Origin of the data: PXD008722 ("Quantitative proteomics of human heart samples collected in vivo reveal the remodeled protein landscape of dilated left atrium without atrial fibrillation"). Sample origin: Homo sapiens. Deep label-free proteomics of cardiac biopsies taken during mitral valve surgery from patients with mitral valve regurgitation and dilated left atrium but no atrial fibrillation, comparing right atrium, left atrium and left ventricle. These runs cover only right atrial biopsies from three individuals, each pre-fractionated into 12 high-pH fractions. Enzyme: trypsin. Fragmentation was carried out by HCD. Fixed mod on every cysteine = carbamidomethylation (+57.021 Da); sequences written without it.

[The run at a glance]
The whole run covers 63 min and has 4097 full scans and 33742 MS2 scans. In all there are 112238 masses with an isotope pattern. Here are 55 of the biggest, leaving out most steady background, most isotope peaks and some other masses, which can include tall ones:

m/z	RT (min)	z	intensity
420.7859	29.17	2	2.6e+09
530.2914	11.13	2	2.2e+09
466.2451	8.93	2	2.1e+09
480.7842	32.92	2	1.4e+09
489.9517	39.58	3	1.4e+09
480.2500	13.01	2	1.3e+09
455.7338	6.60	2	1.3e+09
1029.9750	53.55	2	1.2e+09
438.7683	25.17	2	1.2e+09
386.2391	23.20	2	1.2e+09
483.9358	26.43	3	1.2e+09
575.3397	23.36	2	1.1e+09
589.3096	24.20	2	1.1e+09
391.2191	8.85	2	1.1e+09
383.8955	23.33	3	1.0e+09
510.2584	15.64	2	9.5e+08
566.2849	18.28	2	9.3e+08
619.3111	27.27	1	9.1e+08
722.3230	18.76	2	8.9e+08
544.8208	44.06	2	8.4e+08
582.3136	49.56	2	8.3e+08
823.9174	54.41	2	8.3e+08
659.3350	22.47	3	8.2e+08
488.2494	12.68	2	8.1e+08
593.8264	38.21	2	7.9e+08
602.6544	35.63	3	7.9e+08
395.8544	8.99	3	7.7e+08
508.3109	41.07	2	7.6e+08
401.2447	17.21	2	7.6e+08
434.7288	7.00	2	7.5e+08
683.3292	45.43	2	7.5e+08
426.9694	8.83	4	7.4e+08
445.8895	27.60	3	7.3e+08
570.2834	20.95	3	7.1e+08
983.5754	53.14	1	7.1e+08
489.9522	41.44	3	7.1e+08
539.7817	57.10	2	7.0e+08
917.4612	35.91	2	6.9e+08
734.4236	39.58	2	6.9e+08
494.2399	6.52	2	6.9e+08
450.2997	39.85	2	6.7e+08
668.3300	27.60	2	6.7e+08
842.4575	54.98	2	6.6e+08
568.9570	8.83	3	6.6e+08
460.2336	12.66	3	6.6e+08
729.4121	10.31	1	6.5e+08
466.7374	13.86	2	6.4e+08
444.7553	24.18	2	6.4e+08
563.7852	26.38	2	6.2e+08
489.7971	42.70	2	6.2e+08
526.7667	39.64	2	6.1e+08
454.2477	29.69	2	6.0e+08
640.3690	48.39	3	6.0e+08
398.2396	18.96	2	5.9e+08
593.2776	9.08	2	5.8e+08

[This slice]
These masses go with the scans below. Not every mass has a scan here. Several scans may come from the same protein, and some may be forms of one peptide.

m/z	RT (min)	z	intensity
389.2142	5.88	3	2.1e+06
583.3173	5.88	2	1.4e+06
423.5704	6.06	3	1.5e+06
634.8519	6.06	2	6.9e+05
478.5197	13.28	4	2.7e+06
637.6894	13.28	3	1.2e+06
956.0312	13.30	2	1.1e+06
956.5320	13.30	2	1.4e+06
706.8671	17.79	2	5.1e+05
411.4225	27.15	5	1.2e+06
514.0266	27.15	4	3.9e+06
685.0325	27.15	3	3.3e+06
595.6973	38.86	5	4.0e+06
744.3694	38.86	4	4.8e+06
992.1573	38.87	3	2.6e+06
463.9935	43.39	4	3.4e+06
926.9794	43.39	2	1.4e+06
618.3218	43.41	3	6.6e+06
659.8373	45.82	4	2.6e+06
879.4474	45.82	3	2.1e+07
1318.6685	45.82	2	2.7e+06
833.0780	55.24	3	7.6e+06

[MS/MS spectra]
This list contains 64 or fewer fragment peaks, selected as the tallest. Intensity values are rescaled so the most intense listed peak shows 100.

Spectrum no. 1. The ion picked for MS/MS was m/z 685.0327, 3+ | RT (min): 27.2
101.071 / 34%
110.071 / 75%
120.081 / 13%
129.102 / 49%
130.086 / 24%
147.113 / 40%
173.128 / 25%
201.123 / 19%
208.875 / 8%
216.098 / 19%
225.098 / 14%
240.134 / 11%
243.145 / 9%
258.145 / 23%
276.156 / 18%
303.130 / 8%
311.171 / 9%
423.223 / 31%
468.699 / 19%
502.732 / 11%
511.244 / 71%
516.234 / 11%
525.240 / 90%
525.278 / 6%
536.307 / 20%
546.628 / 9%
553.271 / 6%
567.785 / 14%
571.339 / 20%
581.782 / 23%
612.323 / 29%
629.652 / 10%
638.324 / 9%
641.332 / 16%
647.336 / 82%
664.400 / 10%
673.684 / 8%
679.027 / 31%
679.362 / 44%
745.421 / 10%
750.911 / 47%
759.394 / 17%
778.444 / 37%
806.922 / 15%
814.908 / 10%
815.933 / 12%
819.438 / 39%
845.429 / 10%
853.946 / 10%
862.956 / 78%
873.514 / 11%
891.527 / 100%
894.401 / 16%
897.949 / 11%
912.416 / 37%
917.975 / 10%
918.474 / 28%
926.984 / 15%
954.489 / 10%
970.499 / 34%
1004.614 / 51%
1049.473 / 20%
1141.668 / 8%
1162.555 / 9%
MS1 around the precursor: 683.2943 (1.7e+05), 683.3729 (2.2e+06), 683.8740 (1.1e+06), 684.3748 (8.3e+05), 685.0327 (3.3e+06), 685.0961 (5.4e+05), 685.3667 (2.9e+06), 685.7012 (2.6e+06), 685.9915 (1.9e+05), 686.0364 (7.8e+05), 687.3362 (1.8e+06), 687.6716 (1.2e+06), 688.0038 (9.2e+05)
Matched peaks: y1 +K = 147.113 | y2 +E = 276.156 | y3 +F = 423.223 | y4 +L = 536.307 | y5 +K = 664.400 | y6 +N = 778.444 | y7 +I = 891.527 | y8 +I = 1004.614 | y9 +H = 1141.668 | y9++ = 571.339 | y13++ = 750.911 | y14++ +H = 819.438 | y15++ +S = 862.956 | y16++ +Q = 926.984 | y17++ +S = 970.499 | y17+++ = 647.336 | b2 +LS = 201.123 | b5 +QSH = 553.271 | b9 = 912.416 | b10 +H = 1049.473 | b10++ = 525.240 | b11 +I = 1162.555 | b11++ = 581.782 | b12++ +I = 638.324 | b14++ +NK = 759.394 | b15++ +L = 815.933 | y1-H2O = 129.102 | y1-NH3 = 130.086 | y2-H2O = 258.145 | y7-H2O = 873.514 | y15-H2O++ = 853.946 | y16-H2O++ = 917.975 | y16-NH3++ = 918.474 | b3-H2O = 311.171 | b9-H2O = 894.401 | b10-H2O++ = 516.234 | b15-H2O++ = 806.922 | a2 = 173.128 | a5 = 525.278 | precursor-H2O+++ = 679.027 | precursor-NH3+++ = 679.362 | internal-SQ = 216.098 | internal-SH = 225.098 | internal-NK = 243.145 | internal-SQS = 303.130 | immonium Q = 101.071 | immonium H = 110.071 | immonium F = 120.081
Candidate: LSQSHSNTGHIINKLFEK (near certain, 99%)
Protein: Caveolae-associated protein 4 (CAVIN4, Q5BKX8)

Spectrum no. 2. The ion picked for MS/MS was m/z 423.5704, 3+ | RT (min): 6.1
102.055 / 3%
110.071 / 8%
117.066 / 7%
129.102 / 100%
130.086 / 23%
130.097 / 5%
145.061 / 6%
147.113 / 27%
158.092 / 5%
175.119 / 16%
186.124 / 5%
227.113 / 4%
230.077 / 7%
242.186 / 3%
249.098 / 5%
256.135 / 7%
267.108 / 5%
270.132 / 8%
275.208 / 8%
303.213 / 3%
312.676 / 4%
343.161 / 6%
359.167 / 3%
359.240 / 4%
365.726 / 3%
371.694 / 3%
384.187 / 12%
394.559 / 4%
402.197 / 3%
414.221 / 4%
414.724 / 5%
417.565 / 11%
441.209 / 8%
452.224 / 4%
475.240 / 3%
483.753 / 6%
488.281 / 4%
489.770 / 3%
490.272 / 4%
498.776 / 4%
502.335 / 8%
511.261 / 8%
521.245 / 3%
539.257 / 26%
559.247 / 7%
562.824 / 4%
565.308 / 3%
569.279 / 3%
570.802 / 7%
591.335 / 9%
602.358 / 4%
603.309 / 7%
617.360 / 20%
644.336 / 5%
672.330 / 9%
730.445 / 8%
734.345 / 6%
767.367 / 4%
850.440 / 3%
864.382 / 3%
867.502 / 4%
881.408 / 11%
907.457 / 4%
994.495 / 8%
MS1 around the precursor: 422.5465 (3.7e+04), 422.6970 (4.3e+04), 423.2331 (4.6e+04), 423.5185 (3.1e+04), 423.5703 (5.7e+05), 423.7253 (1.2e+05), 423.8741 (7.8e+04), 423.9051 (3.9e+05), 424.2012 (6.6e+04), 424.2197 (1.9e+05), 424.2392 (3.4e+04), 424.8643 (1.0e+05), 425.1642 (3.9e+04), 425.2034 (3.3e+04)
Matched peaks: y1 +K = 147.113 | y2 +K = 275.208 | y4 +NI = 502.335 | y5 +D = 617.360 | y6 +I = 730.445 | y6++ = 365.726 | y7 +H = 867.502 | y8++ +E = 498.776 | y9++ +K = 562.824 | y10++ +G = 591.335 | y10+++ = 394.559 | b2 +SG = 145.061 | b4 +KE = 402.197 | b5 +H = 539.257 | b5++ = 270.132 | b7 +ID = 767.367 | b7++ = 384.187 | b8 +N = 881.408 | b8++ = 441.209 | b9 +I = 994.495 | y1-H2O = 129.102 | y1-NH3 = 130.086 | y8-H2O++ = 489.770 | b5-H2O = 521.245 | b8-NH3 = 864.382 | a2 = 117.066 | a5 = 511.261 | precursor-H2O+++ = 417.565 | internal-GK = 186.124 | internal-DN = 230.077 | internal-IK = 242.186 | internal-EH-H2O = 249.098 | internal-EH = 267.108 | internal-IDN = 343.161 | internal-GKEH = 452.224 | immonium E = 102.055 | immonium H = 110.071 | y8-H2O++ 13C = 490.272
Candidate: SGKEHIDNIKK (near certain, 99%)
Protein: Caveolae-associated protein 4 (CAVIN4, Q5BKX8)

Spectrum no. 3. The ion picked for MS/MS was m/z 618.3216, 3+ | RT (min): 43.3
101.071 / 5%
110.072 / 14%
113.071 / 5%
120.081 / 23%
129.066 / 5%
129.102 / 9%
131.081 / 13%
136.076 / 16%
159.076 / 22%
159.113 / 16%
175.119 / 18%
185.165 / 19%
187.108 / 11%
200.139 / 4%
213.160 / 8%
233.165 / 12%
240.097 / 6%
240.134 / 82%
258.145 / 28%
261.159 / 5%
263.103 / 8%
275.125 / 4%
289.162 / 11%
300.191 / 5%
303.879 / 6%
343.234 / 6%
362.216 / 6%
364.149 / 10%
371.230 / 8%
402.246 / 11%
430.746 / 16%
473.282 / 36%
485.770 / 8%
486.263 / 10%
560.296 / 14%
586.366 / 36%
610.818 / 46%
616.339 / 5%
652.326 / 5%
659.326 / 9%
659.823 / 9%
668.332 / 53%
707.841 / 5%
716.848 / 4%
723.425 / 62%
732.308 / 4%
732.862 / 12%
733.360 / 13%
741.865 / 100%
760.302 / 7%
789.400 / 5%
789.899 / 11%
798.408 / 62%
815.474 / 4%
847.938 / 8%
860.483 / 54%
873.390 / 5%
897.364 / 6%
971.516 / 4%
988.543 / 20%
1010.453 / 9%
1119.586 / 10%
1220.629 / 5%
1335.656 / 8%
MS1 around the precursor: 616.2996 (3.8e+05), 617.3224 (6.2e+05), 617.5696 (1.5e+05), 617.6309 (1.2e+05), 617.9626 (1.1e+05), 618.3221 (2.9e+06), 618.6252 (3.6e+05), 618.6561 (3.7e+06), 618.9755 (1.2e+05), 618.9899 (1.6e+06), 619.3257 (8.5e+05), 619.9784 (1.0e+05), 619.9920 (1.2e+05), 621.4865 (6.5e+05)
Matched peaks: y1 +R = 175.119 | y2 +N = 289.162 | y3 +L = 402.246 | y4 +A = 473.282 | y5 +L = 586.366 | y6 +H = 723.425 | y6++ = 362.216 | y7 +H = 860.483 | y7++ = 430.746 | y8 +Q = 988.543 | y9 +M = 1119.586 | y9++ = 560.296 | y10 +T = 1220.629 | y10++ = 610.818 | y11 +D = 1335.656 | y11++ = 668.332 | y12++ +F = 741.865 | y13++ +L = 798.408 | y14++ +V = 847.938 | b2 +AS = 159.076 | b3 +V = 258.145 | b4 +L = 371.230 | y8-NH3 = 971.516 | y8-NH3++ = 486.263 | y11-H2O++ = 659.326 | y11-NH3++ = 659.823 | y12-H2O++ = 732.862 | y12-NH3++ = 733.360 | y13-H2O++ = 789.400 | y13-NH3++ = 789.899 | b3-H2O = 240.134 | a2 = 131.081 | a4 = 343.234 | internal-SV-CO = 159.113 | internal-VL-CO = 185.165 | internal-SV = 187.108 | internal-VL = 213.160 | internal-LF-CO = 233.165 | internal-LF = 261.159 | internal-FD = 263.103 | internal-HH = 275.125 | internal-SVL = 300.191 | internal-FDT = 364.149 | immonium Q = 101.071 | immonium H = 110.072 | immonium F = 120.081
Candidate: ASVLFDTMQHHLALNR (near certain, 99%)
Protein: Microtubule-associated protein 1B (MAP1B, P46821)

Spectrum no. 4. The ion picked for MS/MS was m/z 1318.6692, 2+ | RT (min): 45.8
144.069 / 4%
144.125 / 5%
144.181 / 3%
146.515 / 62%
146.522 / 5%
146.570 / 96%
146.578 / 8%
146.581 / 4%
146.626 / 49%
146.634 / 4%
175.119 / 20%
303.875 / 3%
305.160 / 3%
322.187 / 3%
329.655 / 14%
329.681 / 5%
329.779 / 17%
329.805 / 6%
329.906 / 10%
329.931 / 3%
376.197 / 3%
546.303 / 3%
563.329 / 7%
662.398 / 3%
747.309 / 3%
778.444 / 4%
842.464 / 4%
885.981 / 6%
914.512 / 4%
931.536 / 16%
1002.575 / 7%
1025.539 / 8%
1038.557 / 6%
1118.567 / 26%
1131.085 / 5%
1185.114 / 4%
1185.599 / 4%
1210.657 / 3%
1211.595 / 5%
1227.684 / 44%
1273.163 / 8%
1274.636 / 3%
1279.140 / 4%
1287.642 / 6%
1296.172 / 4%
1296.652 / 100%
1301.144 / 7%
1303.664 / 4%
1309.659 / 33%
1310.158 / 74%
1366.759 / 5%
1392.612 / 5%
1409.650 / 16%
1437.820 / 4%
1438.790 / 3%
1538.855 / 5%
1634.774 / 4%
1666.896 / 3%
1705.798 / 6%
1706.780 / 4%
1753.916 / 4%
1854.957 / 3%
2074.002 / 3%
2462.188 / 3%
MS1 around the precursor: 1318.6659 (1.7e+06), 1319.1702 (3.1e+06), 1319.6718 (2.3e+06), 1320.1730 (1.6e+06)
Matched peaks: y1 +R = 175.119 | y2 +F = 322.187 | y5 +GLA = 563.329 | y6 +V = 662.398 | y9 +PAT = 931.536 | y10 +A = 1002.575 | y12 +PQ = 1227.684 | y15++ +TAR = 778.444 | y16++ +Q = 842.464 | y17++ +S = 885.981 | y20++ +GFT = 1038.557 | y21++ +C = 1118.567 | y23++ +GE = 1211.595 | b13 = 1409.650 | b15 +PQ = 1634.774 | b16 +A = 1705.798 | b20 = 2074.002 | b24 = 2462.188 | y2-NH3 = 305.160 | y3-NH3 = 376.197 | y5-NH3 = 546.303 | y9-NH3 = 914.512 | y12-NH3 = 1210.657 | y13-NH3 = 1366.759 | y15-NH3 = 1538.855 | y16-NH3 = 1666.896 | y17-NH3 = 1753.916 | b7-H2O = 747.309 | b13-NH3 = 1392.612 | precursor-H2O++ = 1309.659 | precursor-NH3++ = 1310.158
Candidate: TLGECGFTSQTARPQAPATVGLAFR (near certain, 99%)
Protein: Elongin-B (ELOB, Q15370)

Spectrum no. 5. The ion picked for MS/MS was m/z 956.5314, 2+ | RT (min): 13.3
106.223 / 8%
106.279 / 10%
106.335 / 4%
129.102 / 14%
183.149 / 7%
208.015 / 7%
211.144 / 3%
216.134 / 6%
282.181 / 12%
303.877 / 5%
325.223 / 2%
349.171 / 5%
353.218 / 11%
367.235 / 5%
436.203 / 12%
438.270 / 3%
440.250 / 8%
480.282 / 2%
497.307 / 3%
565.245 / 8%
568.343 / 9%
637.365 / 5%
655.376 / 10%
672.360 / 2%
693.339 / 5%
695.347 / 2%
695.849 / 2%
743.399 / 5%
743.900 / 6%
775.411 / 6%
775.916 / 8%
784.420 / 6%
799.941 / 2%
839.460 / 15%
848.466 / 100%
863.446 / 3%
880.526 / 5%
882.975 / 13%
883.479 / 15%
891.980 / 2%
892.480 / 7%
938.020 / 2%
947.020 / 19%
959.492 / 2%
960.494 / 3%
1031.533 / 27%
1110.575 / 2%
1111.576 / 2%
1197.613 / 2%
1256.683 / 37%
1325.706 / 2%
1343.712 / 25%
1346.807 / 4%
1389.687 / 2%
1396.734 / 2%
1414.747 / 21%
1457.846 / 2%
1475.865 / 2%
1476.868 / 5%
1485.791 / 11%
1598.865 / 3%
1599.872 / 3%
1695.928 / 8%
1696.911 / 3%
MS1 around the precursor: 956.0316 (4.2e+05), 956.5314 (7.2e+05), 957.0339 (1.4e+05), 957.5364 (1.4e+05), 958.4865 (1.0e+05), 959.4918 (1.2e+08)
Matched peaks: y3 +SDK = 349.171 | y4 +S = 436.203 | y5 +E = 565.245 | y6 +K = 693.339 | y8 +GL = 863.446 | y10 +PA = 1031.533 | y12 +PK = 1256.683 | y13 +S = 1343.712 | y13++ = 672.360 | y14 +A = 1414.747 | y15 +A = 1485.791 | y15++ = 743.399 | y16 +L = 1598.865 | y16++ = 799.941 | y17 +P = 1695.928 | y17++ = 848.466 | b2 +SK = 216.134 | b5 +PLA = 497.307 | b6 +A = 568.343 | b7 +S = 655.376 | b9 +PK = 880.526 | b14 = 1346.807 | b15 +E = 1475.865 | b18++ +SSD = 882.975 | y1-H2O = 129.102 | y13-H2O = 1325.706 | y14-H2O = 1396.734 | y17-H2O++ = 839.460 | b5-NH3 = 480.282 | b7-H2O = 637.365 | b15-H2O = 1457.846 | precursor-H2O++ = 947.020 | internal-PL-CO = 183.149 | internal-PL = 211.144 | internal-PLA = 282.181 | internal-PLAA = 353.218 | internal-PLAAS = 440.250 | y15++ 13C = 743.900 | b18++ 13C = 883.479 | b15 13C = 1476.868 | y16 13C = 1599.872
Candidate: SKPLAASPKPAGLKESSDK isolated at M+1 (near certain, 99%)
Protein: Microtubule-associated protein 1B (MAP1B, P46821)

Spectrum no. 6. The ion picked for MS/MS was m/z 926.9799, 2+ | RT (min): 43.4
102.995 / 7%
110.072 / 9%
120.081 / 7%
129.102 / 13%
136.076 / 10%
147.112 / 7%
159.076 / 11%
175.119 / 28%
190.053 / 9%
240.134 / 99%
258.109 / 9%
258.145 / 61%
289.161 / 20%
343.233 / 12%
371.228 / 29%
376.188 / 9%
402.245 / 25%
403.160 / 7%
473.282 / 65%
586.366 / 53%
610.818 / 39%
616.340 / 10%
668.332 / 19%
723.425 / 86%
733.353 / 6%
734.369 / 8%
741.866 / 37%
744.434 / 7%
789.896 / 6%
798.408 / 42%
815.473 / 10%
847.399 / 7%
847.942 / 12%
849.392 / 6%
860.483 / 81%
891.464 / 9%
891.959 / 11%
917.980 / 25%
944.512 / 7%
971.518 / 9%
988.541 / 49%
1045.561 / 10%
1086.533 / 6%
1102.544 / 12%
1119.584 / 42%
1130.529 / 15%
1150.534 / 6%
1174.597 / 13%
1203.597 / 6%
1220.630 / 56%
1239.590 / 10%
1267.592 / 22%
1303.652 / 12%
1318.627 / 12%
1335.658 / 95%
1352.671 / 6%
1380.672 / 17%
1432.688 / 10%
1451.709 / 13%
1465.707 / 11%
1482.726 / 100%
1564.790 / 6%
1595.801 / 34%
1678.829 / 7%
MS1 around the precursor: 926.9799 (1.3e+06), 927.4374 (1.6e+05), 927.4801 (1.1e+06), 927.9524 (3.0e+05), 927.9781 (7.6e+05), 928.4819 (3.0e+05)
The same neutral mass as scan 3, in a different charge state and at about the same time. Recurring here: that scan's y9, y10, y10++, y11, y11++, y12++, y13++ and y14++.
Matched peaks: y1 +R = 175.119 | y2 +N = 289.161 | y3 +L = 402.245 | y4 +A = 473.282 | y5 +L = 586.366 | y6 +H = 723.425 | y7 +H = 860.483 | y8 +Q = 988.541 | y9 +M = 1119.584 | y10 +T = 1220.630 | y10++ = 610.818 | y11 +D = 1335.658 | y11++ = 668.332 | y12 +F = 1482.726 | y12++ = 741.866 | y13 +L = 1595.801 | y13++ = 798.408 | y14++ +V = 847.942 | y15++ +S = 891.464 | b2 +AS = 159.076 | b3 +V = 258.145 | b4 +L = 371.228 | b7 +FDT = 734.369 | b10 +MQH = 1130.529 | b11 +H = 1267.592 | b12 +L = 1380.672 | b13 +A = 1451.709 | b14 +L = 1564.790 | b15 +N = 1678.829 | y8-NH3 = 971.518 | y10-NH3 = 1203.597 | y11-NH3 = 1318.627 | y12-NH3 = 1465.707 | y12-NH3++ = 733.353 | y13-NH3++ = 789.896 | b3-H2O = 240.134 | b8-H2O = 847.399 | a4 = 343.233 | a11 = 1239.590 | a12 = 1352.671 | precursor-H2O++ = 917.980 | internal-LFD = 376.188 | immonium H = 110.072 | immonium F = 120.081 | y15++ 13C = 891.959
Candidate: ASVLFDTMQHHLALNR (near certain, 99%)
Protein: Microtubule-associated protein 1B (MAP1B, P46821)

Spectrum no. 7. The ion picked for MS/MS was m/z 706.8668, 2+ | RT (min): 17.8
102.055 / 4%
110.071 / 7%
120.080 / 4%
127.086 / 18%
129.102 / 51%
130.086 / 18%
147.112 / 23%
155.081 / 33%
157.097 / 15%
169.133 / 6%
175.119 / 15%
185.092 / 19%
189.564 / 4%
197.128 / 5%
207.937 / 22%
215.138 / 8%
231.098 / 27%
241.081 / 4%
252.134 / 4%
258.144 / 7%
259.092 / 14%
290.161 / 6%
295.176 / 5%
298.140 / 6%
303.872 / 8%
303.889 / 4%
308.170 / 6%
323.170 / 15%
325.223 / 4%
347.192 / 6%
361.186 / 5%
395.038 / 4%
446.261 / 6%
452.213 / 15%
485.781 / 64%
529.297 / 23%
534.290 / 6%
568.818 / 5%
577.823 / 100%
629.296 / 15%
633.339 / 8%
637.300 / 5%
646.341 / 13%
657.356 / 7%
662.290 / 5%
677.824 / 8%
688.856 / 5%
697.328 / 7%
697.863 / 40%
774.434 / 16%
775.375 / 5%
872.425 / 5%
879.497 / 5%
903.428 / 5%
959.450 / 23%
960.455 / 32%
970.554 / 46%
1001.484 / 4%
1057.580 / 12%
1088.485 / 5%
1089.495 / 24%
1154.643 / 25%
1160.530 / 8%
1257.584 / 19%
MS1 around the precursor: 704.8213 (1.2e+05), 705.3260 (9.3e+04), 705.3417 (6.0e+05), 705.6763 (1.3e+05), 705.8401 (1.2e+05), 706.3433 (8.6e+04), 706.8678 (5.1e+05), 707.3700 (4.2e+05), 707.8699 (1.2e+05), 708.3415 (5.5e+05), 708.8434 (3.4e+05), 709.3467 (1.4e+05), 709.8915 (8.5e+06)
Matched peaks: y1 +K = 147.112 | y3 +AE = 347.192 | y4 +V = 446.261 | y6 +AE = 646.341 | y7 +K = 774.434 | y9 +PV = 970.554 | y9++ = 485.781 | y10 +S = 1057.580 | y10++ = 529.297 | y11 +P = 1154.643 | y11++ = 577.823 | b2 +EE = 259.092 | y1-H2O = 129.102 | y1-NH3 = 130.086 | y2-H2O = 258.144 | y11-H2O++ = 568.818 | y12-H2O++ = 633.339 | b2-H2O = 241.081 | a1 = 102.055 | a2 = 231.098 | precursor-H2O++ = 697.863 | internal-PS-CO = 157.097 | internal-PV-CO = 169.133 | internal-PS = 185.092 | internal-PV = 197.128 | internal-PVK = 325.223
Candidate: EEPSPVKAEVAEK (near certain, 99%)
Protein: Microtubule-associated protein 1B (MAP1B, P46821)

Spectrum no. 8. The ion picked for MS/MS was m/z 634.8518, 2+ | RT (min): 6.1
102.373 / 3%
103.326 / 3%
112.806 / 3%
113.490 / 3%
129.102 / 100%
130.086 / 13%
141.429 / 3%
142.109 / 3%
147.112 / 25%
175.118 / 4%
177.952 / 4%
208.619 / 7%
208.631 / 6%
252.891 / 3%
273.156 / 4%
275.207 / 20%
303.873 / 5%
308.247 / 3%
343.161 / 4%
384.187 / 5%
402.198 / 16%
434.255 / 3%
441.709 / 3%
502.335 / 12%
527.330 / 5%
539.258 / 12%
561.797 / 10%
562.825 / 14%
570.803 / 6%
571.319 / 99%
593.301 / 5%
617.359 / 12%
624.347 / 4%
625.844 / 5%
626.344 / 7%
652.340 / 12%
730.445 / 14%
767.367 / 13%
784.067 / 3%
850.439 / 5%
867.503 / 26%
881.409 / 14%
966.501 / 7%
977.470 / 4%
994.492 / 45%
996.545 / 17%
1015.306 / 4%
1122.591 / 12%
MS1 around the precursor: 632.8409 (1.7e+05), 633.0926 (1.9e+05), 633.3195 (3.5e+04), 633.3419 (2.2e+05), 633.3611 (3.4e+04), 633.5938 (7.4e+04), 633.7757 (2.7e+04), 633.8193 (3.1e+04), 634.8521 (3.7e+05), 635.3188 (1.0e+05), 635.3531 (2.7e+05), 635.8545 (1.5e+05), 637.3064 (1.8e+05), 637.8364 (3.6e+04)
Same neutral mass as scan 2, at another charge and at about the same time. Recurring here: scan 2's b9, y1, y2, y4, y5, y6, y7 and y9++.
Matched peaks: y1 +K = 147.112 | y2 +K = 275.207 | y4 +NI = 502.335 | y5 +D = 617.359 | y6 +I = 730.445 | y7 +H = 867.503 | y7++ = 434.255 | y8 +E = 996.545 | y9++ +K = 562.825 | b3 +SGK = 273.156 | b4 +E = 402.198 | b5 +H = 539.258 | b6 +I = 652.340 | b7 +D = 767.367 | b7++ = 384.187 | b8 +N = 881.409 | b9 +I = 994.492 | b10 +K = 1122.591 | b10++ = 561.797 | y1-H2O = 129.102 | y1-NH3 = 130.086 | b9-NH3 = 977.470 | a6 = 624.347 | a9 = 966.501 | precursor-H2O++ = 625.844 | internal-IDN = 343.161 | precursor-H2O++ 13C = 626.344
Candidate: SGKEHIDNIKK (near certain, 99%)
Protein: Caveolae-associated protein 4 (CAVIN4, Q5BKX8)

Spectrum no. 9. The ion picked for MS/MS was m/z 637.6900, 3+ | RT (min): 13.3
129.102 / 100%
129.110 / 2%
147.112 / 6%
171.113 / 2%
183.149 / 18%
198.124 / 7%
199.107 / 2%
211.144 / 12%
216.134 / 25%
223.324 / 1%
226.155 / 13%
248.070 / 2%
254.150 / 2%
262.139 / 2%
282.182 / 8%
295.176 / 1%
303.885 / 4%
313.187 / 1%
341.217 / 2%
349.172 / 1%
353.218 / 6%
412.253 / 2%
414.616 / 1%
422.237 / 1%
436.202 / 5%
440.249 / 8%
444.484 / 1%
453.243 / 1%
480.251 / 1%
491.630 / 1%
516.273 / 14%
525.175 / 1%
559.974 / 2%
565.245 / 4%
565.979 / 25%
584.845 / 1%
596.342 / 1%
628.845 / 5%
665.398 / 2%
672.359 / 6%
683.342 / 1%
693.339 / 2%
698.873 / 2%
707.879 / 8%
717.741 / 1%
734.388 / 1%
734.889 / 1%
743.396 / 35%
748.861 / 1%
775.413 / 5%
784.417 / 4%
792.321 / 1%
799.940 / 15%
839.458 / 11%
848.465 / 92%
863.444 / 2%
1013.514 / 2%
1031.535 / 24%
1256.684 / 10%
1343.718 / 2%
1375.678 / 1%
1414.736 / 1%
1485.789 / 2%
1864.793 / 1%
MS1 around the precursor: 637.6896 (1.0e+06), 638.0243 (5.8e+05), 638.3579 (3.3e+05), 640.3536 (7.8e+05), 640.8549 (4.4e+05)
Matched peaks: y1 +K = 147.112 | y2 +D = 262.139 | y3 +S = 349.172 | y4 +S = 436.202 | y5 +E = 565.245 | y6 +K = 693.339 | y8 +GL = 863.444 | y10 +PA = 1031.535 | y10++ = 516.273 | y12 +PK = 1256.684 | y12++ = 628.845 | y13 +S = 1343.718 | y13++ = 672.359 | y14++ +A = 707.879 | y15 +A = 1485.789 | y15++ = 743.396 | y16++ +L = 799.940 | y17++ +P = 848.465 | y17+++ = 565.979 | b2 +SK = 216.134 | b3 +P = 313.187 | y1-H2O = 129.102 | y14-H2O++ = 698.873 | y15-H2O++ = 734.388 | y15-NH3++ = 734.889 | y17-H2O++ = 839.458 | b2-H2O = 198.124 | b2-NH3 = 199.107 | b3-H2O = 295.176 | b14-NH3++ = 665.398 | internal-GL = 171.113 | internal-PL-CO = 183.149 | internal-PL = 211.144 | internal-KP = 226.155 | internal-PLA = 282.182 | internal-PLAA = 353.218 | internal-PLAAS = 440.249 | internal-PAGLKE = 596.342
Candidate: SKPLAASPKPAGLKESSDK (near certain, 99%)
Protein: Microtubule-associated protein 1B (MAP1B, P46821)

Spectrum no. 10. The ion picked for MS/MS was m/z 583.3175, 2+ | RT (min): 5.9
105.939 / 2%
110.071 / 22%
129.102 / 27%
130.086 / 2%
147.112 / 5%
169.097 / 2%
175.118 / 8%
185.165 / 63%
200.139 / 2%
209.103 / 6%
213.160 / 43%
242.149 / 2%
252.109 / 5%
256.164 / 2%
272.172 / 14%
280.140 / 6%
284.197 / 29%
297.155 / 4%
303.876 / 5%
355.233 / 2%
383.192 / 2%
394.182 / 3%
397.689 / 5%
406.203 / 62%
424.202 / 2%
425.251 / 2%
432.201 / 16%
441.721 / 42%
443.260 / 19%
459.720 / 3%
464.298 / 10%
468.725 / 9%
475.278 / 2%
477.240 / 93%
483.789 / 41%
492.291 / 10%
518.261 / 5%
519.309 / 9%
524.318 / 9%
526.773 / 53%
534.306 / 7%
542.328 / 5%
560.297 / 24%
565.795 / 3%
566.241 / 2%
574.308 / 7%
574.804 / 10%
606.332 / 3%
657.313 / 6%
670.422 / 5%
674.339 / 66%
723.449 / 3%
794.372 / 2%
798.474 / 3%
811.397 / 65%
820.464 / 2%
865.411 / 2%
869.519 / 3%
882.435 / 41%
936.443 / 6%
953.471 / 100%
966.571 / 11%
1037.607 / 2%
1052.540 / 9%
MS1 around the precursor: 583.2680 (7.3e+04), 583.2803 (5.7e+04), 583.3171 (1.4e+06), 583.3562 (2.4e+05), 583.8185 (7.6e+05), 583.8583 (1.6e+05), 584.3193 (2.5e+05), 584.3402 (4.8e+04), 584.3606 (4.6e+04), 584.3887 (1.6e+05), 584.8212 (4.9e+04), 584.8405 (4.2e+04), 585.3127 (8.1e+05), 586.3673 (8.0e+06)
Matched peaks: y1 +R = 175.118 | y2 +P = 272.172 | y3 +C = 432.201 | y4 +K = 560.297 | y5 +N = 674.339 | y6 +H = 811.397 | y6++ = 406.203 | y7 +A = 882.435 | y7++ = 441.721 | y8 +A = 953.471 | y8++ = 477.240 | y9 +V = 1052.540 | y9++ = 526.773 | b2 +IV = 213.160 | b3 +A = 284.197 | b4 +A = 355.233 | b5 +H = 492.291 | b6 +N = 606.332 | y5-NH3 = 657.313 | y6-NH3 = 794.372 | y6-NH3++ = 397.689 | y7-NH3 = 865.411 | y8-NH3 = 936.443 | y8-NH3++ = 468.725 | y9-NH3++ = 518.261 | a2 = 185.165 | a5 = 464.298 | precursor-H2O++ = 574.308 | precursor-NH3++ = 574.804 | internal-AH = 209.103 | internal-VAA = 242.149 | internal-HN = 252.109 | internal-AAH = 280.140 | internal-AAHN = 394.182 | immonium H = 110.071
Candidate: IVAAHNKCPR (near certain, 99%)
Protein: Small ribosomal subunit protein bS16m (MRPS16, Q9Y3D3)

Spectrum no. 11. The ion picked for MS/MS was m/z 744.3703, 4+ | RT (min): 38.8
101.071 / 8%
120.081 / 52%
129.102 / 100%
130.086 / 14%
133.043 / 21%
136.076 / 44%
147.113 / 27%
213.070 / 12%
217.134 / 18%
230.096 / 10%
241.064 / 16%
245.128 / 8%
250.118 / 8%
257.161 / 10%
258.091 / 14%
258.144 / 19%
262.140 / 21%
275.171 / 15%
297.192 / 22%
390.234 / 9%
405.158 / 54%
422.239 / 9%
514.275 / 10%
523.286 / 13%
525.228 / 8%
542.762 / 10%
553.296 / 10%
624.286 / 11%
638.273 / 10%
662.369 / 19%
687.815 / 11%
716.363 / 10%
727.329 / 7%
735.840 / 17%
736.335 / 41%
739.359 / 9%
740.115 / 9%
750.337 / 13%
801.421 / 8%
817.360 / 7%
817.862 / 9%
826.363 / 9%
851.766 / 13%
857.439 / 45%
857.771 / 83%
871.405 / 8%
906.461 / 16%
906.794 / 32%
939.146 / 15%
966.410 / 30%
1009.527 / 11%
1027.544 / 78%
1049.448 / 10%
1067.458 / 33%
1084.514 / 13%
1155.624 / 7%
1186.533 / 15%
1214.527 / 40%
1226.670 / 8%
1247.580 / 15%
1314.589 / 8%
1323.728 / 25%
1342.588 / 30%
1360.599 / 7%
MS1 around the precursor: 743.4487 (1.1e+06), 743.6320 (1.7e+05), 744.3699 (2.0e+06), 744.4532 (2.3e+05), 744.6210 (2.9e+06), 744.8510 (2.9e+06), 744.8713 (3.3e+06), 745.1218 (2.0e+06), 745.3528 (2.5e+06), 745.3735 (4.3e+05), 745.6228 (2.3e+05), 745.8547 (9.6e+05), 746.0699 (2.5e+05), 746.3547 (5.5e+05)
Matched peaks: y1 +K = 147.113 | y2 +D = 262.140 | y3 +K = 390.234 | y4 +Y = 553.296 | y5 +Y = 716.363 | y8 +PTL = 1027.544 | y8++ = 514.275 | y10 +AK = 1226.670 | y11 +P = 1323.728 | y11++ = 662.369 | y17++ = 1009.527 | y22+++ = 857.439 | y23+++ +F = 906.461 | b2 +CP = 258.091 | b3 +F = 405.158 | b12++ = 687.815 | b14++ +NY = 826.363 | y1-H2O = 129.102 | y1-NH3 = 130.086 | b6-H2O = 727.329 | b14-H2O++ = 817.360 | b14-NH3++ = 817.862 | a1 = 133.043 | a2 = 230.096 | precursor-NH3++++ = 740.115 | internal-PF-CO = 217.134 | internal-PF = 245.128 | internal-PAK = 297.192 | immonium F = 120.081 | immonium Y = 136.076 | y22+++ 13C = 857.771 | y23+++ 13C = 906.794
Candidate: CPFPSRPDNGFVNYPAKPTLYYKDK (near certain, 99%)
Protein: Beta-2-glycoprotein 1 (APOH, P02749)
Probable co-eluting peptide: MREWFSETFQK (2+, m/z 744.85): y2 = 275.171 | y3 = 422.239 | y4 = 523.286 | y6 = 739.359 | b5 = 750.337 | b7 = 966.410 | b8 = 1067.458 | b9 = 1214.527 | b10 = 1342.588

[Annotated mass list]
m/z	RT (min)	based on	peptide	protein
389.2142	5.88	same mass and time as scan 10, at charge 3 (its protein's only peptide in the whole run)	IVAAHNKCPR	MRPS16 (rests on one peptide)
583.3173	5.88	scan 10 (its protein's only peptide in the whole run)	IVAAHNKCPR	MRPS16 (rests on one peptide)
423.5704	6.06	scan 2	SGKEHIDNIKK	CAVIN4
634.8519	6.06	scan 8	SGKEHIDNIKK	CAVIN4
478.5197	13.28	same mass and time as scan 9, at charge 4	SKPLAASPKPAGLKESSDK	MAP1B
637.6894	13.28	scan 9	SKPLAASPKPAGLKESSDK	MAP1B
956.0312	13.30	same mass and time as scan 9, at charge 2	SKPLAASPKPAGLKESSDK	MAP1B
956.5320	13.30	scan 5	SKPLAASPKPAGLKESSDK isolated at M+1	MAP1B
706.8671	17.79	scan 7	EEPSPVKAEVAEK	MAP1B
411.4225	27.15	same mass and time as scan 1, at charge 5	LSQSHSNTGHIINKLFEK	CAVIN4
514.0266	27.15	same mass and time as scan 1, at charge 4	LSQSHSNTGHIINKLFEK	CAVIN4
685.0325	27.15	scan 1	LSQSHSNTGHIINKLFEK	CAVIN4
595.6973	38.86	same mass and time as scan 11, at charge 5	CPFPSRPDNGFVNYPAKPTLYYKDK	APOH
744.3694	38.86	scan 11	CPFPSRPDNGFVNYPAKPTLYYKDK	APOH
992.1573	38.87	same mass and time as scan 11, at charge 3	CPFPSRPDNGFVNYPAKPTLYYKDK	APOH
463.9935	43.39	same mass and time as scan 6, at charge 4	ASVLFDTMQHHLALNR	MAP1B
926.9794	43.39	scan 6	ASVLFDTMQHHLALNR	MAP1B
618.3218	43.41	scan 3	ASVLFDTMQHHLALNR	MAP1B
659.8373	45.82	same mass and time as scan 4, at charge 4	TLGECGFTSQTARPQAPATVGLAFR	ELOB
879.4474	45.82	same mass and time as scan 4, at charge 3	TLGECGFTSQTARPQAPATVGLAFR	ELOB
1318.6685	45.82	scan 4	TLGECGFTSQTARPQAPATVGLAFR	ELOB
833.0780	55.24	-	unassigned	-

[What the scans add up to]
- Scans 1, 2 and 8: 2 peptides of Caveolae-associated protein 4 (CAVIN4, Q5BKX8). These scans cover residues 75-92 and 190-200 of its 364 residues.
- Scans 3, 5, 6, 7 and 9: 3 peptides of Microtubule-associated protein 1B (MAP1B, P46821). These scans cover residues 611-623, 1834-1849 and 2265-2283 of its 2468 residues.